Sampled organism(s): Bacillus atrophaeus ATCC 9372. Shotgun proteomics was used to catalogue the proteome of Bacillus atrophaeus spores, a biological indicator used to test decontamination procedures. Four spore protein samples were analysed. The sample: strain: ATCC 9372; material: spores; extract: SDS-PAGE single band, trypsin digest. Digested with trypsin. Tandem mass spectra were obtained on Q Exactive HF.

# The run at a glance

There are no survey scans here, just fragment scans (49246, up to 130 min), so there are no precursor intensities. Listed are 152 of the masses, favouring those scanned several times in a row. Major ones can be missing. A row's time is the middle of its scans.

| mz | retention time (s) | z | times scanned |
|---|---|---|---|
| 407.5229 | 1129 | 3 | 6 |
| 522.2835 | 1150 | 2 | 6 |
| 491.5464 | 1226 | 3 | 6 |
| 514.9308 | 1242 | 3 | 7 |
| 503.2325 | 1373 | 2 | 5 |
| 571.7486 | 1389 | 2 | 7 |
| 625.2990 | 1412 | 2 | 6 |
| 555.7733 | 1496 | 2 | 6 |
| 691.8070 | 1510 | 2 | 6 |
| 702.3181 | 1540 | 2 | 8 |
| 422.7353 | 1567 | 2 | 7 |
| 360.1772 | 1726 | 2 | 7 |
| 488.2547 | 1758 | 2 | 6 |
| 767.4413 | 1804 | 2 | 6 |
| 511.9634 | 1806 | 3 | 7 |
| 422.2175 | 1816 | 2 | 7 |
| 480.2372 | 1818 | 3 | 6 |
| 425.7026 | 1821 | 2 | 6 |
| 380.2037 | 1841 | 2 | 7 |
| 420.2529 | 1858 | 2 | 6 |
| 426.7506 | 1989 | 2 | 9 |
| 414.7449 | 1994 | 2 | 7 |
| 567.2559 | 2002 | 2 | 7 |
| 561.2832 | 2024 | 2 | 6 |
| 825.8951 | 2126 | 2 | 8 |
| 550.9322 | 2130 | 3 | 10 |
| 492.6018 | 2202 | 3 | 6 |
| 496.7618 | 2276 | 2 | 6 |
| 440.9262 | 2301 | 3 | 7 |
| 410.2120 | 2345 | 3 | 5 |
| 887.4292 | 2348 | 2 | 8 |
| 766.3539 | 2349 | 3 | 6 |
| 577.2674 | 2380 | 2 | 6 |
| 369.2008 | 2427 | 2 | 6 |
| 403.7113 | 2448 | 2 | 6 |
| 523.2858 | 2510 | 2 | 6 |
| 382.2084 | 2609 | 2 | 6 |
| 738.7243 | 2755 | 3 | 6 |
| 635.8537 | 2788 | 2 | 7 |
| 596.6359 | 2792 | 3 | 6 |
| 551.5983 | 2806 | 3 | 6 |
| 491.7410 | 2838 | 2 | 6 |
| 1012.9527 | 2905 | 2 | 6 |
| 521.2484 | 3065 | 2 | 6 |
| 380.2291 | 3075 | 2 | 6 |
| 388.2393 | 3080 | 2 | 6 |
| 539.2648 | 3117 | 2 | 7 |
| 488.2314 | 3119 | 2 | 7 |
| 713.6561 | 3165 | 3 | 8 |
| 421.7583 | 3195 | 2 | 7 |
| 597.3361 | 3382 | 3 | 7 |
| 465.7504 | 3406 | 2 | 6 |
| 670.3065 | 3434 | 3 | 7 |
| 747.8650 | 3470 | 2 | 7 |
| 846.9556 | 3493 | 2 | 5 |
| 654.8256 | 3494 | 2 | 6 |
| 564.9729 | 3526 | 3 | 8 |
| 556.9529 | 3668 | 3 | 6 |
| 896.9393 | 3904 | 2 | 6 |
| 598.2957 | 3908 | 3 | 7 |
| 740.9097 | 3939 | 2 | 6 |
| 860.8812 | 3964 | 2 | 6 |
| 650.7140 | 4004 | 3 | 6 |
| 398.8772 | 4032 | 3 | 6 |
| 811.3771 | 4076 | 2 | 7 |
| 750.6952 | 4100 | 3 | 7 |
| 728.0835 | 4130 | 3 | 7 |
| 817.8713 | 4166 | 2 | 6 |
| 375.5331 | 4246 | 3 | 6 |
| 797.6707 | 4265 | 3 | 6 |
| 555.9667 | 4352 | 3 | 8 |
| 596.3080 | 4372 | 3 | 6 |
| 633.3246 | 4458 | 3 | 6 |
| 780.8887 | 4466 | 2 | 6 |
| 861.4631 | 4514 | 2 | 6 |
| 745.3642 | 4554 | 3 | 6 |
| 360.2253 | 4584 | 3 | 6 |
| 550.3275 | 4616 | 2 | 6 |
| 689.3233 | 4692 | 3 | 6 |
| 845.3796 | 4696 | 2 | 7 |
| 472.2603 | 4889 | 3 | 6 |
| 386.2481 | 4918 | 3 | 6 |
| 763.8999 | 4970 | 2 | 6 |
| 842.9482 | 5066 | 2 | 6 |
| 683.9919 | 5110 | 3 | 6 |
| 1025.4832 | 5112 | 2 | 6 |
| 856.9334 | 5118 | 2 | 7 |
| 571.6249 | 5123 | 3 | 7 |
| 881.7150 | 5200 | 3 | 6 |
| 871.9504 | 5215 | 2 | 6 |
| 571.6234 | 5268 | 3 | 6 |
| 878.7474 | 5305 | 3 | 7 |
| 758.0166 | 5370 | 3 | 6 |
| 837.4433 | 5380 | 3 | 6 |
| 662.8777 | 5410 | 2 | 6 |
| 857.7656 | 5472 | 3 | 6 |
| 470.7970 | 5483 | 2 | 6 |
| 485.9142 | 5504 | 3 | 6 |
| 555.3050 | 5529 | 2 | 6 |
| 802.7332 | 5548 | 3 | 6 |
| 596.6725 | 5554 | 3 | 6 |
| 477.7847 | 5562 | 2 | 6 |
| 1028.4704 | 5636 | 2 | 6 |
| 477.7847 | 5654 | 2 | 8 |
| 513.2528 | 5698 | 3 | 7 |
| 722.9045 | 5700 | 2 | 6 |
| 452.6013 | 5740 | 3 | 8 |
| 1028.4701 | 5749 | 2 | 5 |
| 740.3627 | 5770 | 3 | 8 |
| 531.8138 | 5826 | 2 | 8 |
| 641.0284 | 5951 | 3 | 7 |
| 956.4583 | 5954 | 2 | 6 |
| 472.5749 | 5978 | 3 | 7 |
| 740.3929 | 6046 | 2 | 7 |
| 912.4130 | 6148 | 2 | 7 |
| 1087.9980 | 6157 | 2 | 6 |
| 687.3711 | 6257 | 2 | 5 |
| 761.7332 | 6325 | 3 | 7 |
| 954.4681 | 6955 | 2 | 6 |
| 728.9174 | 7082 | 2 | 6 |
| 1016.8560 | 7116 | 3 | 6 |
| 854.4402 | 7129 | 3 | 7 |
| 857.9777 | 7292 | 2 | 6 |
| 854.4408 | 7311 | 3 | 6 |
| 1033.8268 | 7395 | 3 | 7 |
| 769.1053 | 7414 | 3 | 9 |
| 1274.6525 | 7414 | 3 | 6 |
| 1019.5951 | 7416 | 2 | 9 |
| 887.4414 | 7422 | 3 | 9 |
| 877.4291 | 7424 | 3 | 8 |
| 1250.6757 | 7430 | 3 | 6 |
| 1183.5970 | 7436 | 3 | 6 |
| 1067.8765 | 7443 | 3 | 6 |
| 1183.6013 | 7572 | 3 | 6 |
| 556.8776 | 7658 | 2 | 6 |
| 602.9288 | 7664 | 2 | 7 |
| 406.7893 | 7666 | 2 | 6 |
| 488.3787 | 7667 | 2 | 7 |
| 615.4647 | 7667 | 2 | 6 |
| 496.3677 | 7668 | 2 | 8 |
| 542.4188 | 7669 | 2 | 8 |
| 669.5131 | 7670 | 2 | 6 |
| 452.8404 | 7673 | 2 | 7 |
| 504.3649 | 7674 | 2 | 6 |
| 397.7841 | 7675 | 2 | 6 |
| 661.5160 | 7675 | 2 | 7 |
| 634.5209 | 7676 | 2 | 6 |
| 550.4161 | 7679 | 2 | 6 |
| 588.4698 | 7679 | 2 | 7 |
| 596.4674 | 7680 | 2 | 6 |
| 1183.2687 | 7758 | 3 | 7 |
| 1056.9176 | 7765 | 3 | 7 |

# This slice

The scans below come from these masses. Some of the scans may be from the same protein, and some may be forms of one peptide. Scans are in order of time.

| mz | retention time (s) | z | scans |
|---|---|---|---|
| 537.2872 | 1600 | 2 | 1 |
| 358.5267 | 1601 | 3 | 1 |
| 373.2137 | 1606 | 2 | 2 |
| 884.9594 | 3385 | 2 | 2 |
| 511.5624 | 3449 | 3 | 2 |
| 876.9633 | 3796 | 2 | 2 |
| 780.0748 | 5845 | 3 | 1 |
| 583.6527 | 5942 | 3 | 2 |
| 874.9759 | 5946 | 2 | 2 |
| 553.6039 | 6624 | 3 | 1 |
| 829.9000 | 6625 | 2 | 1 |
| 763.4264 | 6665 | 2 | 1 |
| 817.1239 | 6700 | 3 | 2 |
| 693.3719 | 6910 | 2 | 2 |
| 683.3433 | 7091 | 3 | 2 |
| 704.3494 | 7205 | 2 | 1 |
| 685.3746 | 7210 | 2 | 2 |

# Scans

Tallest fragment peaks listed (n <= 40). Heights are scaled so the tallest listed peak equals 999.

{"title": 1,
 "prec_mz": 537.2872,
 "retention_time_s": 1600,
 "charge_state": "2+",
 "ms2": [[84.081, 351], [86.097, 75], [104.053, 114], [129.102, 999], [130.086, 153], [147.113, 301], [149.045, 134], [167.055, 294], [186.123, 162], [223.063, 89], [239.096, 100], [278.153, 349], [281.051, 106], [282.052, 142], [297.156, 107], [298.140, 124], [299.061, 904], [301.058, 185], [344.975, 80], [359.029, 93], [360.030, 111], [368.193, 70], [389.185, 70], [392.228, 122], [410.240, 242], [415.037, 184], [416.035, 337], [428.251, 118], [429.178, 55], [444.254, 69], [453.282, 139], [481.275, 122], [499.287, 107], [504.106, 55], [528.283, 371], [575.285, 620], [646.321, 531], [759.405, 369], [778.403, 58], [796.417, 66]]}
Matched peaks: 147.113 is y1 +K, 278.153 is y2 +M, 575.285 is y5 +PAE, 646.321 is y6 +A, 759.405 is y7 +L, 444.254 is y8++ +K, 428.251 is b4, 499.287 is b5 +A, 796.417 is b8 +PAE, 129.102 is y1-H2O, 130.086 is y1-NH3, 389.185 is y3-H2O, 297.156 is b3-H2O, 298.140 is b3-NH3, 410.240 is b4-H2O, 481.275 is b5-H2O, 778.403 is b8-H2O, 528.283 is p-H2O++, 186.123 is internal GK, 429.178 is internal PAEM, 84.081 is immonium K-NH3, 86.097 is immonium L/I, 104.053 is immonium M
Peptide call: EGKLAPAEMK
P(correct): 0.99
Other contenders: -
Source protein: Dihydrolipoamide acetyltransferase component of pyruvate dehydrogenase complex (BATR1942_05070, A0ABM5LW19)

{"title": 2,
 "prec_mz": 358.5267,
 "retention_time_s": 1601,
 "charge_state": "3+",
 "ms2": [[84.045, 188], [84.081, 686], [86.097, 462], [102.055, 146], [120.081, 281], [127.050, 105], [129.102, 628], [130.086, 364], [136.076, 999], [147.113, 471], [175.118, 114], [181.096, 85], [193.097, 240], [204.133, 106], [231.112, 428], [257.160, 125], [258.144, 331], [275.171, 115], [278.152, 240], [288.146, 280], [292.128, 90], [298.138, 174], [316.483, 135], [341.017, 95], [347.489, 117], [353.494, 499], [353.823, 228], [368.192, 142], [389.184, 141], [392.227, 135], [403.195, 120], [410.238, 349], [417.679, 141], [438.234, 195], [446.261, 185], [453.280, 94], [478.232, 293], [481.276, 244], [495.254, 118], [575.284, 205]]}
Same neutral mass as scan 1, at another charge and at about the same time. Recurring here: that scan's y1, y2 and y5.
Matched peaks: 147.113 is y1 +K, 278.152 is y2 +M, 478.232 is y4 +AE, 575.284 is y5 +P, 288.146 is y5++, 129.102 is y1-H2O, 130.086 is y1-NH3, 389.184 is y3-H2O, 298.138 is b3-NH3, 410.238 is b4-H2O, 481.276 is b5-H2O, 102.055 is a1, 84.045 is immonium E-H2O, 84.081 is immonium K-NH3, 86.097 is immonium L/I
Peptide call: EGKLAPAEMK
P(correct): 0.90
Other contenders: -
Source protein: Dihydrolipoamide acetyltransferase component of pyruvate dehydrogenase complex (BATR1942_05070, A0ABM5LW19)

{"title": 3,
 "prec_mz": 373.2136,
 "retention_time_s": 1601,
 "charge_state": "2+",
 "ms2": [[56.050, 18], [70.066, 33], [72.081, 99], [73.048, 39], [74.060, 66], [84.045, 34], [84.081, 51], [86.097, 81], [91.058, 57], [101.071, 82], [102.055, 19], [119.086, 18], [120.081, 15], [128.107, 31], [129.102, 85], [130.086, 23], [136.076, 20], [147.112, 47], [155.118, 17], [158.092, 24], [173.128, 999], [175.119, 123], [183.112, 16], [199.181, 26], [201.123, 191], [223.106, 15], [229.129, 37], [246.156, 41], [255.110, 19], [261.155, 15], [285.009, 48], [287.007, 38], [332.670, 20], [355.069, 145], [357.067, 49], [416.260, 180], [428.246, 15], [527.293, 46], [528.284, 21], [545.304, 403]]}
Matched peaks: 175.119 is y1 +R, 246.156 is y2 +A, 416.260 is y4 +GI, 545.304 is y5 +E, 201.123 is b2 +TV, 158.092 is y1-NH3, 229.129 is y2-NH3, 527.293 is y5-H2O, 183.112 is b2-H2O, 74.060 is a1, 173.128 is a2, 72.081 is immonium V, 84.045 is immonium E-H2O, 86.097 is immonium L/I, 102.055 is immonium E
Peptide call: TVEGIAR
P(correct): 0.99
Other contenders: -
Source protein: ATP synthase subunit c (atpE, A0ABM5M218)

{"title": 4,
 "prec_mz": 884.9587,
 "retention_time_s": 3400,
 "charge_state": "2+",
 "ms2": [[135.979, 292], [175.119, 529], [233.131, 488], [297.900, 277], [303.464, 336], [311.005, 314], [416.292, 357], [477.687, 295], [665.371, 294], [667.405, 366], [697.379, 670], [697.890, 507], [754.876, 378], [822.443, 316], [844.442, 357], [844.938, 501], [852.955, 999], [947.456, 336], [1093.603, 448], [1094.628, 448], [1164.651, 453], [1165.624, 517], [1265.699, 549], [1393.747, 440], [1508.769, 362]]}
Matched peaks: 175.119 is y1 +R, 416.292 is y3 +IK, 667.405 is y5 +NH, 1093.603 is y9, 1164.651 is y10 +A, 1265.699 is y11 +T, 1393.747 is y13 +GA, 697.379 is y13++, 1508.769 is y14 +D, 233.131 is a2, 852.955 is p-CH4SO++
Peptide call: M[Oxidation]IDGATAQNALNHIKR
P(correct): 0.99
Other contenders: -
Source protein: Dihydrolipoamide acetyltransferase component of pyruvate dehydrogenase complex (BATR1942_05070, A0ABM5LW19)

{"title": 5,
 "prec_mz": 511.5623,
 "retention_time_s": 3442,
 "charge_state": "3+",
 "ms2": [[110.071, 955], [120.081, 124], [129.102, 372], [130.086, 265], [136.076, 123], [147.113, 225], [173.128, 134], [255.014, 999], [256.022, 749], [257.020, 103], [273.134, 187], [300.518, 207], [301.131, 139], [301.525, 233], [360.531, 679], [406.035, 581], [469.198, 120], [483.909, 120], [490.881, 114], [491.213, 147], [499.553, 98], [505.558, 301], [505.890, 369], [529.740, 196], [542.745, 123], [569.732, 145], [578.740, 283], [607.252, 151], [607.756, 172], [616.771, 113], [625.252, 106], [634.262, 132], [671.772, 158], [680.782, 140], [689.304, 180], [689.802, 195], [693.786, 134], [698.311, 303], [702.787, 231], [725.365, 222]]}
Matched peaks: -
Peptide call: no confident match

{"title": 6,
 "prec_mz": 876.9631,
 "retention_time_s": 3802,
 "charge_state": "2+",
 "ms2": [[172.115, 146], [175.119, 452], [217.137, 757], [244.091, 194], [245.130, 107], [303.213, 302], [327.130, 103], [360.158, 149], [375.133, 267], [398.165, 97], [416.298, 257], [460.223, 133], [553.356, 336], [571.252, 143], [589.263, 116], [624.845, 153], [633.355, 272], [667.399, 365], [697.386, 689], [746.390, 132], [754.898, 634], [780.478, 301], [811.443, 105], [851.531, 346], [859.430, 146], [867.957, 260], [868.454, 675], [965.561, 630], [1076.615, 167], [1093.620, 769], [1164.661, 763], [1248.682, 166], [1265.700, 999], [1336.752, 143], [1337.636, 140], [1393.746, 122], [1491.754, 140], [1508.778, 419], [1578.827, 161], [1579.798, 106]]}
Relative to scan 4, this peptide measures about 15.99 Da lighter. The peaks in common include scan 4's y3, y5, y9, y10, y11, y13, y13++ and y14.
Matched peaks: 175.119 is y1 +R, 303.213 is y2 +K, 416.298 is y3 +I, 553.356 is y4 +H, 667.399 is y5 +N, 780.478 is y6 +L, 851.531 is y7 +A, 965.561 is y8 +N, 1093.620 is y9 +Q, 1164.661 is y10 +A, 1265.700 is y11 +T, 633.355 is y11++, 1336.752 is y12 +A, 1393.746 is y13 +G, 697.386 is y13++, 1508.778 is y14 +D, 754.898 is y14++, 811.443 is y15++ +I, 245.130 is b2 +MI, 360.158 is b3 +D, 589.263 is b6 +GAT, 1337.636 is b13, 1578.827 is b15 +IK, 1248.682 is y11-NH3, 624.845 is y11-NH3++, 1491.754 is y14-NH3, 746.390 is y14-NH3++, 571.252 is b6-H2O, 217.137 is a2, 867.957 is p-H2O++, 868.454 is p-NH3++, 244.091 is internal DGA
Peptide call: MIDGATAQNALNHIKR
P(correct): 0.99
Other contenders: -
Source protein: Dihydrolipoamide acetyltransferase component of pyruvate dehydrogenase complex (BATR1942_05070, A0ABM5LW19)

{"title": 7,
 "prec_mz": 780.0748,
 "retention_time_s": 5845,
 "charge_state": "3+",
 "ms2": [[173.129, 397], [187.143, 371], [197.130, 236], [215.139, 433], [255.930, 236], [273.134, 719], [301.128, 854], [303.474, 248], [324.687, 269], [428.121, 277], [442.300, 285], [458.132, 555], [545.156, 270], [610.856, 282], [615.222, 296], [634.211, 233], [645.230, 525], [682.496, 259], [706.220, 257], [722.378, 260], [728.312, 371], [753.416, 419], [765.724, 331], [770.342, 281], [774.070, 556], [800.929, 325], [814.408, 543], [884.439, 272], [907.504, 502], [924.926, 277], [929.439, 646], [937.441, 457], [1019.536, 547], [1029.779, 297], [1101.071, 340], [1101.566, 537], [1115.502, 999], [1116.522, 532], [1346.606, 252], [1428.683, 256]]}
Matched peaks: -
Peptide call: unknown

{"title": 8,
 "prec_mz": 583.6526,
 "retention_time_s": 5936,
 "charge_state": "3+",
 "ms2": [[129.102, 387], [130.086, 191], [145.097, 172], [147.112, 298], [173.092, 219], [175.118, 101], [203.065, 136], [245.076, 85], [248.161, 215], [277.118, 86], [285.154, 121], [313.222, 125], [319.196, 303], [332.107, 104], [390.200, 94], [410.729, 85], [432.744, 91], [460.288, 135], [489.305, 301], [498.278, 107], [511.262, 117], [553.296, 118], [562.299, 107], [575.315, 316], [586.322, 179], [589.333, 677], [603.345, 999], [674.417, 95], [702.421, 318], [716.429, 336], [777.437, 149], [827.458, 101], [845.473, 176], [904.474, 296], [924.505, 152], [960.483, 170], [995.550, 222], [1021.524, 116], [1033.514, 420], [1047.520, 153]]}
Matched peaks: 147.112 is y1 +K, 248.161 is y2 +T, 319.196 is y3 +A, 489.305 is y5 +GL, 603.345 is y6 +N, 716.429 is y7 +I, 845.473 is y8 +E, 960.483 is y9 +D, 1047.520 is y10 +S, 313.222 is b3 +KAI, 460.288 is b4 +F, 589.333 is b5 +E, 702.421 is b6 +I, 904.474 is b8 +SD, 1033.514 is b9 +E, 129.102 is y1-H2O, 130.086 is y1-NH3, 586.322 is y6-NH3, 827.458 is y8-H2O, 674.417 is a6, 145.097 is internal AT-CO, 173.092 is internal AT, 203.065 is internal SD, 245.076 is internal DE, 277.118 is internal FE, 285.154 is internal ING, 332.107 is internal SDE, 390.200 is internal IFE
Peptide call: KAIFEISDEINGLATK
P(correct): 0.99
Other contenders: -
Source protein: Dihydrolipoamide acetyltransferase component of pyruvate dehydrogenase complex (BATR1942_05070, A0ABM5LW19)

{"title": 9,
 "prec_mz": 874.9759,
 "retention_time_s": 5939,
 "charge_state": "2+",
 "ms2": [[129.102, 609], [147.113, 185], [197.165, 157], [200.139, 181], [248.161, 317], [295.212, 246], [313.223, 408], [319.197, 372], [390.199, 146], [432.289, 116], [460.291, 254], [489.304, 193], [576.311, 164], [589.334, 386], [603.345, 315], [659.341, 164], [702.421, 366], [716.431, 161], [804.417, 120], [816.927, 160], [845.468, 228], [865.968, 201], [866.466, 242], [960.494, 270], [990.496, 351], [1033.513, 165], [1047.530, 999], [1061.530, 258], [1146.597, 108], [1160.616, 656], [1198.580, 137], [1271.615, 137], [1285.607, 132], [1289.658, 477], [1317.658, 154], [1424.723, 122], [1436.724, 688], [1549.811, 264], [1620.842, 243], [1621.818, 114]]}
The same neutral mass as scan 8, at another charge and at about the same time. The peaks in common include that scan's y2, y3, y5, y6, y7, y8, y9 and y10.
Matched peaks: 147.113 is y1 +K, 248.161 is y2 +T, 319.197 is y3 +A, 489.304 is y5 +GL, 603.345 is y6 +N, 716.431 is y7 +I, 845.468 is y8 +E, 960.494 is y9 +D, 1047.530 is y10 +S, 1160.616 is y11 +I, 1289.658 is y12 +E, 1436.724 is y13 +F, 1549.811 is y14 +I, 1620.842 is y15 +A, 200.139 is b2 +KA, 313.223 is b3 +I, 460.291 is b4 +F, 589.334 is b5 +E, 702.421 is b6 +I, 1033.513 is b9 +SDE, 1146.597 is b10 +I, 1317.658 is b12 +NG, 659.341 is b12++, 129.102 is y1-H2O, 295.212 is b3-H2O, 865.968 is p-H2O++, 866.466 is p-NH3++, 390.199 is internal IFE
Peptide call: KAIFEISDEINGLATK
P(correct): 0.99
Other contenders: -
Source protein: Dihydrolipoamide acetyltransferase component of pyruvate dehydrogenase complex (BATR1942_05070, A0ABM5LW19)
Likely also present: LLGGGREEINNALSHAWIDNSSLR (3+), giving 576.311 is y5, 804.417 is y7, 990.496 is y8, 1061.530 is y9

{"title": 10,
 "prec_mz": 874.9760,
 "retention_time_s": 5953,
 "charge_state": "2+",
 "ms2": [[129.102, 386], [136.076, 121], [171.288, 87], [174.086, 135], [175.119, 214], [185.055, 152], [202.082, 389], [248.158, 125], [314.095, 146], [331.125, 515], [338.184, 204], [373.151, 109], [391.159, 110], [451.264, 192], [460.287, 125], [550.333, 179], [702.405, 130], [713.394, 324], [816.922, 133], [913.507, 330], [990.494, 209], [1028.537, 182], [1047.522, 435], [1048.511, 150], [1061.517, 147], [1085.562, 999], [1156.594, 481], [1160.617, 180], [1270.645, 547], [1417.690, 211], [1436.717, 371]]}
The same precursor as scan 9 and at about the same time. Recurring here: scan 9's b4, b6, y2, y10 and y13.
Matched peaks: 248.158 is y2 +TK, 1047.522 is y10, 1436.717 is y13 +FEI, 460.287 is b4, 702.405 is b6 +EI, 129.102 is y1-H2O
Peptide call: KAIFEISDEINGLATK
P(correct): 0.90
Other contenders: -
Source protein: Dihydrolipoamide acetyltransferase component of pyruvate dehydrogenase complex (BATR1942_05070, A0ABM5LW19)

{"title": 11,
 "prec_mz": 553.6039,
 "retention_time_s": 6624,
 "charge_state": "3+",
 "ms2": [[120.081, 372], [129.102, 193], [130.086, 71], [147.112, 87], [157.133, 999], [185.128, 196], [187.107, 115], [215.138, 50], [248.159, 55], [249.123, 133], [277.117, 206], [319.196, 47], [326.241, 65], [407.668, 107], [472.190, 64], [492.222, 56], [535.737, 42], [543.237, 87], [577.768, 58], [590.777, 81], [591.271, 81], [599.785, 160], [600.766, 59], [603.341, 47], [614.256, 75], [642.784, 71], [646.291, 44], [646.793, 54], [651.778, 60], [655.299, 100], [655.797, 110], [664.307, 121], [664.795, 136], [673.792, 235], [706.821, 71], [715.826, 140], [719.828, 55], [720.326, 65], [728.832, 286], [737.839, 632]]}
Relative to scan 8, this peptide measures about 90.15 Da lighter. The peaks in common include that scan's y1, y2, y3 and y6.
Matched peaks: 147.112 is y1 +K, 248.159 is y2 +T, 319.196 is y3 +A, 603.341 is y6 +NGL, 543.237 is y10++, 599.785 is y11++ +I, 664.307 is y12++ +E, 737.839 is y13++ +F, 185.128 is b2 +AI, 129.102 is y1-H2O, 130.086 is y1-NH3, 590.777 is y11-H2O++, 591.271 is y11-NH3++, 655.299 is y12-H2O++, 655.797 is y12-NH3++, 728.832 is y13-H2O++, 157.133 is a2, 249.123 is internal FE-CO, 277.117 is internal FE, 120.081 is immonium F
Peptide call: AIFEISDEINGLATK + a calcium ion in place of two protons (+37.947 Da) (site open)
P(correct): 0.90
Other contenders: -
Source protein: Dihydrolipoamide acetyltransferase component of pyruvate dehydrogenase complex (BATR1942_05070, A0ABM5LW19)

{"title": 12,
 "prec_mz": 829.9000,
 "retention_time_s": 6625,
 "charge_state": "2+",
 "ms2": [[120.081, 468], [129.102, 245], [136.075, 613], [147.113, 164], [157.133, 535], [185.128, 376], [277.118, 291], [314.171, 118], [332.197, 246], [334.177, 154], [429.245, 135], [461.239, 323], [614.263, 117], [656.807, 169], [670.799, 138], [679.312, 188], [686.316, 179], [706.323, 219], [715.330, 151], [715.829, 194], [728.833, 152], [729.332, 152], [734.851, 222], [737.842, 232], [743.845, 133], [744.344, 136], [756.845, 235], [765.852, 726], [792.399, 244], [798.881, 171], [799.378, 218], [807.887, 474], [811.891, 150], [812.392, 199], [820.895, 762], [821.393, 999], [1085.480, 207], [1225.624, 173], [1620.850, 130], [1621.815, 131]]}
Matched peaks: 147.113 is y1 +K, 1085.480 is y10, 737.842 is y13++ +FEI, 185.128 is b2 +AI, 332.197 is b3 +F, 461.239 is b4 +E, 129.102 is y1-H2O, 728.833 is y13-H2O++, 729.332 is y13-NH3++, 157.133 is a2, 820.895 is p-H2O++, 821.393 is p-NH3++, 277.118 is internal FE, 120.081 is immonium F
Peptide call: AIFEISDEINGLATK with a calcium ion in place of two protons (+37.947 Da); the site is not settled
P(correct): 0.40
Other contenders: -
Source protein: Dihydrolipoamide acetyltransferase component of pyruvate dehydrogenase complex (BATR1942_05070, A0ABM5LW19), if the peptide is right

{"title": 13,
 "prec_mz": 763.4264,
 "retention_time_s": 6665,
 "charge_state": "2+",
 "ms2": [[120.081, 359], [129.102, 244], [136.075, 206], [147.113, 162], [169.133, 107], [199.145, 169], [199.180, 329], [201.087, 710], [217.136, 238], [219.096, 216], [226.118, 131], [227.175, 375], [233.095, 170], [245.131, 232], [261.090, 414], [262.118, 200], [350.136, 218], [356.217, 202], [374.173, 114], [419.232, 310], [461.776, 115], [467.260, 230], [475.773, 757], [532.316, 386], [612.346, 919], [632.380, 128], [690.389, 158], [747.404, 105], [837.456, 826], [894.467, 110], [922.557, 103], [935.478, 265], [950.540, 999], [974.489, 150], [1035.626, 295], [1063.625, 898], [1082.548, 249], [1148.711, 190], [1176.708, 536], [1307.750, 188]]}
Matched peaks: 219.096 is y2 +EA, 350.136 is y3 +M, 612.346 is b5, 837.456 is b7 +PQ, 419.232 is b7++, 950.540 is b8 +L, 475.773 is b8++, 1063.625 is b9 +I, 532.316 is b9++, 1176.708 is b10 +L, 1307.750 is b11 +M, 201.087 is y2-H2O, 467.260 is b8-NH3++, 1035.626 is a9, 1148.711 is a10, 199.180 is internal LL-CO, 217.136 is internal LM-CO, 226.118 is internal PQ, 227.175 is internal LL, 233.095 is internal ME-CO, 245.131 is internal LM, 261.090 is internal ME, 374.173 is internal LME
Peptide call: RLLNDPQLILMEA
P(correct): 0.99
Other contenders: -
Source protein: Dihydrolipoamide acetyltransferase component of pyruvate dehydrogenase complex (BATR1942_05070, A0ABM5LW19)

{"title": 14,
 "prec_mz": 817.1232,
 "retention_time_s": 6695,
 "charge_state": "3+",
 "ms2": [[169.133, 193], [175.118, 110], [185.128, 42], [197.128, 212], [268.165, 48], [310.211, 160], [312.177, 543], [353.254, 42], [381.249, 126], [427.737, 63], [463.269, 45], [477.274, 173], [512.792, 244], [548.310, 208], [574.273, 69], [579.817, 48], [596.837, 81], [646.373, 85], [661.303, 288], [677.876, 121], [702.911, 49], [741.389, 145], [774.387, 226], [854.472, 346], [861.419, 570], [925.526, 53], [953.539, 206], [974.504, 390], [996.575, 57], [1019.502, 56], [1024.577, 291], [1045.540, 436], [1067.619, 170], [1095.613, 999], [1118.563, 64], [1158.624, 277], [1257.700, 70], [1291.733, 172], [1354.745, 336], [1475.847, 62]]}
Matched peaks: 175.118 is y1 +R, 312.177 is y2 +H, 574.273 is y4 +FD, 661.303 is y5 +S, 774.387 is y6 +L, 861.419 is y7 +S, 974.504 is y8 +L, 1045.540 is y9 +A, 1158.624 is y10 +L, 579.817 is y10++, 1257.700 is y11 +V, 1354.745 is y12 +P, 677.876 is y12++, 185.128 is b2 +AI, 741.389 is b7, 854.472 is b8 +I, 427.737 is b8++, 953.539 is b9 +V, 477.274 is b9++, 1024.577 is b10 +A, 512.792 is b10++, 1095.613 is b11 +A, 548.310 is b11++, 596.837 is b12++ +P, 1291.733 is b13 +V, 646.373 is b13++, 702.911 is b14++ +L, 1475.847 is b15 +A, 996.575 is a10, 1067.619 is a11, 169.133 is internal PV-CO, 197.128 is internal PV, 268.165 is internal APV, 310.211 is internal PVL, 381.249 is internal APVL
Peptide call: AIVRDGEIVAAPVLALSLSFDHR
P(correct): 0.99
Other contenders: -
Source protein: Dihydrolipoamide acetyltransferase component of pyruvate dehydrogenase complex (BATR1942_05070, A0ABM5LW19)

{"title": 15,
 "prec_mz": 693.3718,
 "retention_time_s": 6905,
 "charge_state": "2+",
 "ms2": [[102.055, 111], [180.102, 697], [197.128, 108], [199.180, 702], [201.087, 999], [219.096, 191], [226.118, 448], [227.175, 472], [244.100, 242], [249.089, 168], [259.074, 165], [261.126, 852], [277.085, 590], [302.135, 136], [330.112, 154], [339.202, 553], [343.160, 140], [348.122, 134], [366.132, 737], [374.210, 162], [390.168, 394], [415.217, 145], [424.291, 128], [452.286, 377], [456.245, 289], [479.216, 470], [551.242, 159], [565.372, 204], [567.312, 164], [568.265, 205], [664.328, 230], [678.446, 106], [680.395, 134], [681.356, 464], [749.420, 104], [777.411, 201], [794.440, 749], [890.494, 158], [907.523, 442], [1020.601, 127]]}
Matched peaks: 219.096 is y2 +EA, 366.132 is y3 +M[Oxidation], 479.216 is y4 +L, 227.175 is b2 +LL, 456.245 is b4 +ND, 681.356 is b6 +PQ, 794.440 is b7 +L, 907.523 is b8 +I, 1020.601 is b9 +L, 201.087 is y2-H2O, 302.135 is y3-CH4SO, 348.122 is y3-H2O, 415.217 is y4-CH4SO, 664.328 is b6-NH3, 777.411 is b7-NH3, 890.494 is b8-NH3, 199.180 is a2, 226.118 is internal PQ, 249.089 is internal M[Oxidation]E-CO, 259.074 is internal M[Oxidation]E-H2O, 261.126 is internal LM[Oxidation], 277.085 is internal M[Oxidation]E, 339.202 is internal PQL, 343.160 is internal LND, 374.210 is internal ILM[Oxidation], 390.168 is internal LM[Oxidation]E, 452.286 is internal PQLI, 565.372 is internal PQLIL, 102.055 is immonium E
Peptide call: LLNDPQLILM[Oxidation]EA
P(correct): 0.99
Other contenders: -
Source protein: Dihydrolipoamide acetyltransferase component of pyruvate dehydrogenase complex (BATR1942_05070, A0ABM5LW19)

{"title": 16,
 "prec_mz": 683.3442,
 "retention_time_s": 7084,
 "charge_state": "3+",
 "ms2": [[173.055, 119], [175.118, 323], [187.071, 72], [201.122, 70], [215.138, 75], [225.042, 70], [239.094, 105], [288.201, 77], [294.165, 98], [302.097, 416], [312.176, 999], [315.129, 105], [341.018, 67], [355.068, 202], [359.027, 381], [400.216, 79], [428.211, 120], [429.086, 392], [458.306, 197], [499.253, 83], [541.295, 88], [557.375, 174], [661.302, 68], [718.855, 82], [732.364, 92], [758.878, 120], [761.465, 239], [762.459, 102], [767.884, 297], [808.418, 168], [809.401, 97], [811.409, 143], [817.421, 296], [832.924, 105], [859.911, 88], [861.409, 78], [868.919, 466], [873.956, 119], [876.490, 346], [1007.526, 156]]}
Matched peaks: -
Peptide call: unassigned

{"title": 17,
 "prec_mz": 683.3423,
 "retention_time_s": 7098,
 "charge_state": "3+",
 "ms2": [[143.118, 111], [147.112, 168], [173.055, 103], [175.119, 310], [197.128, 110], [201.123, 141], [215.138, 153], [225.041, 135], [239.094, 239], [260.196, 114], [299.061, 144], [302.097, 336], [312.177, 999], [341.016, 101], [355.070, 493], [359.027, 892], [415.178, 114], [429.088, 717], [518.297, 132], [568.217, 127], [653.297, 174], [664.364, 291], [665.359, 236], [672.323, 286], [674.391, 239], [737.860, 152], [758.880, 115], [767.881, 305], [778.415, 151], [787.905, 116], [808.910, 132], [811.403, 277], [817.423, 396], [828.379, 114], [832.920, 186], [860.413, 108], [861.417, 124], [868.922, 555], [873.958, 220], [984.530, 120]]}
Matched peaks: 175.119 is y1 +R, 312.177 is y2 +H, 767.881 is y14++, 817.423 is y15++ +V, 873.958 is y16++ +I, 173.055 is b2 +DG, 302.097 is b3 +E, 415.178 is b4 +I, 758.880 is y14-H2O++, 808.910 is y15-NH3++
Peptide call: DGEIVAAPVLALSLSFDHR + a calcium ion in place of two protons (+37.947 Da) (site open)
P(correct): 0.40
Other contenders: -
Source protein: Dihydrolipoamide acetyltransferase component of pyruvate dehydrogenase complex (BATR1942_05070, A0ABM5LW19), if the peptide is right

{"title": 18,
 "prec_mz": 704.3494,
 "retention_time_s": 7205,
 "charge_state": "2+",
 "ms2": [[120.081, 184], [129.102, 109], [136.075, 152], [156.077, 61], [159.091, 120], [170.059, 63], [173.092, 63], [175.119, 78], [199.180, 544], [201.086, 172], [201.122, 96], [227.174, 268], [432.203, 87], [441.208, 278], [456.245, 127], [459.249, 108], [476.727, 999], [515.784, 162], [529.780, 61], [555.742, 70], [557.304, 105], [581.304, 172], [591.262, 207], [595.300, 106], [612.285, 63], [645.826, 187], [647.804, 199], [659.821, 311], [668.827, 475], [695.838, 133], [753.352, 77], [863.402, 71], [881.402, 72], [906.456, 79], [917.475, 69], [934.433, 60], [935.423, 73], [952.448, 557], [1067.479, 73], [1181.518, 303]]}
Matched peaks: 952.448 is y8, 1067.479 is y9 +D, 1181.518 is y10 +N, 227.174 is b2 +LL, 456.245 is b4 +ND, 934.433 is y8-H2O, 935.423 is y8-NH3, 199.180 is a2, 695.838 is p-NH3++
Peptide call: LLNDPQLILMEA plus a potassium ion in place of a proton (+37.956 Da), site not determined
P(correct): 0.40
Other contenders: -
Source protein: Dihydrolipoamide acetyltransferase component of pyruvate dehydrogenase complex (BATR1942_05070, A0ABM5LW19), if the peptide is right

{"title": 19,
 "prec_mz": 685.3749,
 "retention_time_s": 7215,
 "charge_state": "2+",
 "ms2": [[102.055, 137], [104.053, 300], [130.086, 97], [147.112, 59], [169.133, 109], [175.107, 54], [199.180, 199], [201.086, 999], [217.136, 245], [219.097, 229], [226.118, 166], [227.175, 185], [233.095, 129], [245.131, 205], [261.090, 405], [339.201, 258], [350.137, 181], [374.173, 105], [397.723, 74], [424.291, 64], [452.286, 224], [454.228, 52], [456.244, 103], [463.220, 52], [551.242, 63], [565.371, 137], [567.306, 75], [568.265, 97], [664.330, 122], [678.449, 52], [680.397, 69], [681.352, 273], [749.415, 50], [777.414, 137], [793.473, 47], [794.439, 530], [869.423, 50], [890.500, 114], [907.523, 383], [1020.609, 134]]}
Compared with scan 15, this peptide measures about 15.99 Da lighter. Shared peaks include scan 15's b2, b4, b6, b7, b8, b9 and y2. Shifted by that mass: scan 15's y3 to 350.137, y4 to 463.220.
Matched peaks: 219.097 is y2 +EA, 350.137 is y3 +M, 463.220 is y4 +L, 227.175 is b2 +LL, 456.244 is b4 +ND, 681.352 is b6 +PQ, 794.439 is b7 +L, 907.523 is b8 +I, 1020.609 is b9 +L, 201.086 is y2-H2O, 664.330 is b6-NH3, 777.414 is b7-NH3, 890.500 is b8-NH3, 199.180 is a2, 217.136 is internal LM-CO, 226.118 is internal PQ, 233.095 is internal ME-CO, 245.131 is internal LM, 261.090 is internal ME, 339.201 is internal PQL, 374.173 is internal LME, 452.286 is internal PQLI, 454.228 is internal DPQL, 565.371 is internal PQLIL, 102.055 is immonium E, 104.053 is immonium M
Peptide call: LLNDPQLILMEA
P(correct): 0.99
Other contenders: -
Source protein: Dihydrolipoamide acetyltransferase component of pyruvate dehydrogenase complex (BATR1942_05070, A0ABM5LW19)

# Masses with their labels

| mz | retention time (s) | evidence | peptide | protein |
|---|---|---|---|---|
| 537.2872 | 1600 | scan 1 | EGKLAPAEMK | Dihydrolipoamide acetyltransferase component of pyruvate dehydrogenase complex (A0ABM5LW19) |
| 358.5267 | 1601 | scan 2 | EGKLAPAEMK | Dihydrolipoamide acetyltransferase component of pyruvate dehydrogenase complex (A0ABM5LW19) |
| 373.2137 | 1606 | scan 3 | TVEGIAR | atpE |
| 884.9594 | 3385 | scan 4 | M[Oxidation]IDGATAQNALNHIKR | Dihydrolipoamide acetyltransferase component of pyruvate dehydrogenase complex (A0ABM5LW19) |
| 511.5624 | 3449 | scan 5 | no label | - |
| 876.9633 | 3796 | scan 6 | MIDGATAQNALNHIKR | Dihydrolipoamide acetyltransferase component of pyruvate dehydrogenase complex (A0ABM5LW19) |
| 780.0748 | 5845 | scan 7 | no label | - |
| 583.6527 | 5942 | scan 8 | KAIFEISDEINGLATK | Dihydrolipoamide acetyltransferase component of pyruvate dehydrogenase complex (A0ABM5LW19) |
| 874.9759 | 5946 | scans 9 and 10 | KAIFEISDEINGLATK | Dihydrolipoamide acetyltransferase component of pyruvate dehydrogenase complex (A0ABM5LW19) |
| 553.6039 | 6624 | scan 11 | AIFEISDEINGLATK and a calcium ion in place of two protons (+37.947 Da), position not fixed by the fragments | Dihydrolipoamide acetyltransferase component of pyruvate dehydrogenase complex (A0ABM5LW19) |
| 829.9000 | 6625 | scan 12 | AIFEISDEINGLATK with a calcium ion in place of two protons (+37.947 Da); the site is not settled (only a guess) | Dihydrolipoamide acetyltransferase component of pyruvate dehydrogenase complex (A0ABM5LW19), if the peptide is right |
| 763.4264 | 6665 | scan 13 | RLLNDPQLILMEA | Dihydrolipoamide acetyltransferase component of pyruvate dehydrogenase complex (A0ABM5LW19) |
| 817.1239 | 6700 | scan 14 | AIVRDGEIVAAPVLALSLSFDHR | Dihydrolipoamide acetyltransferase component of pyruvate dehydrogenase complex (A0ABM5LW19) |
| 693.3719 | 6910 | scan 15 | LLNDPQLILM[Oxidation]EA | Dihydrolipoamide acetyltransferase component of pyruvate dehydrogenase complex (A0ABM5LW19) |
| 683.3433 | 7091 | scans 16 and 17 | DGEIVAAPVLALSLSFDHR with a calcium ion in place of two protons (+37.947 Da); the site is not settled (only a guess) | Dihydrolipoamide acetyltransferase component of pyruvate dehydrogenase complex (A0ABM5LW19), if the peptide is right |
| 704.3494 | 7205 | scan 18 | LLNDPQLILMEA plus a potassium ion in place of a proton (+37.956 Da), site not determined (only a guess) | Dihydrolipoamide acetyltransferase component of pyruvate dehydrogenase complex (A0ABM5LW19), if the peptide is right |
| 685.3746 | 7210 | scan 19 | LLNDPQLILMEA | Dihydrolipoamide acetyltransferase component of pyruvate dehydrogenase complex (A0ABM5LW19) |

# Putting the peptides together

- Scans 1, 2, 4, 6, 8, 9, 10, 11, 13, 14, 15 and 19: 7 peptides of Dihydrolipoamide acetyltransferase component of pyruvate dehydrogenase complex (BATR1942_05070, A0ABM5LW19). These scans cover residues 329-344, 347-356 and 394-444 of its 444 residues. Scans 12, 17 and 18 may belong here too.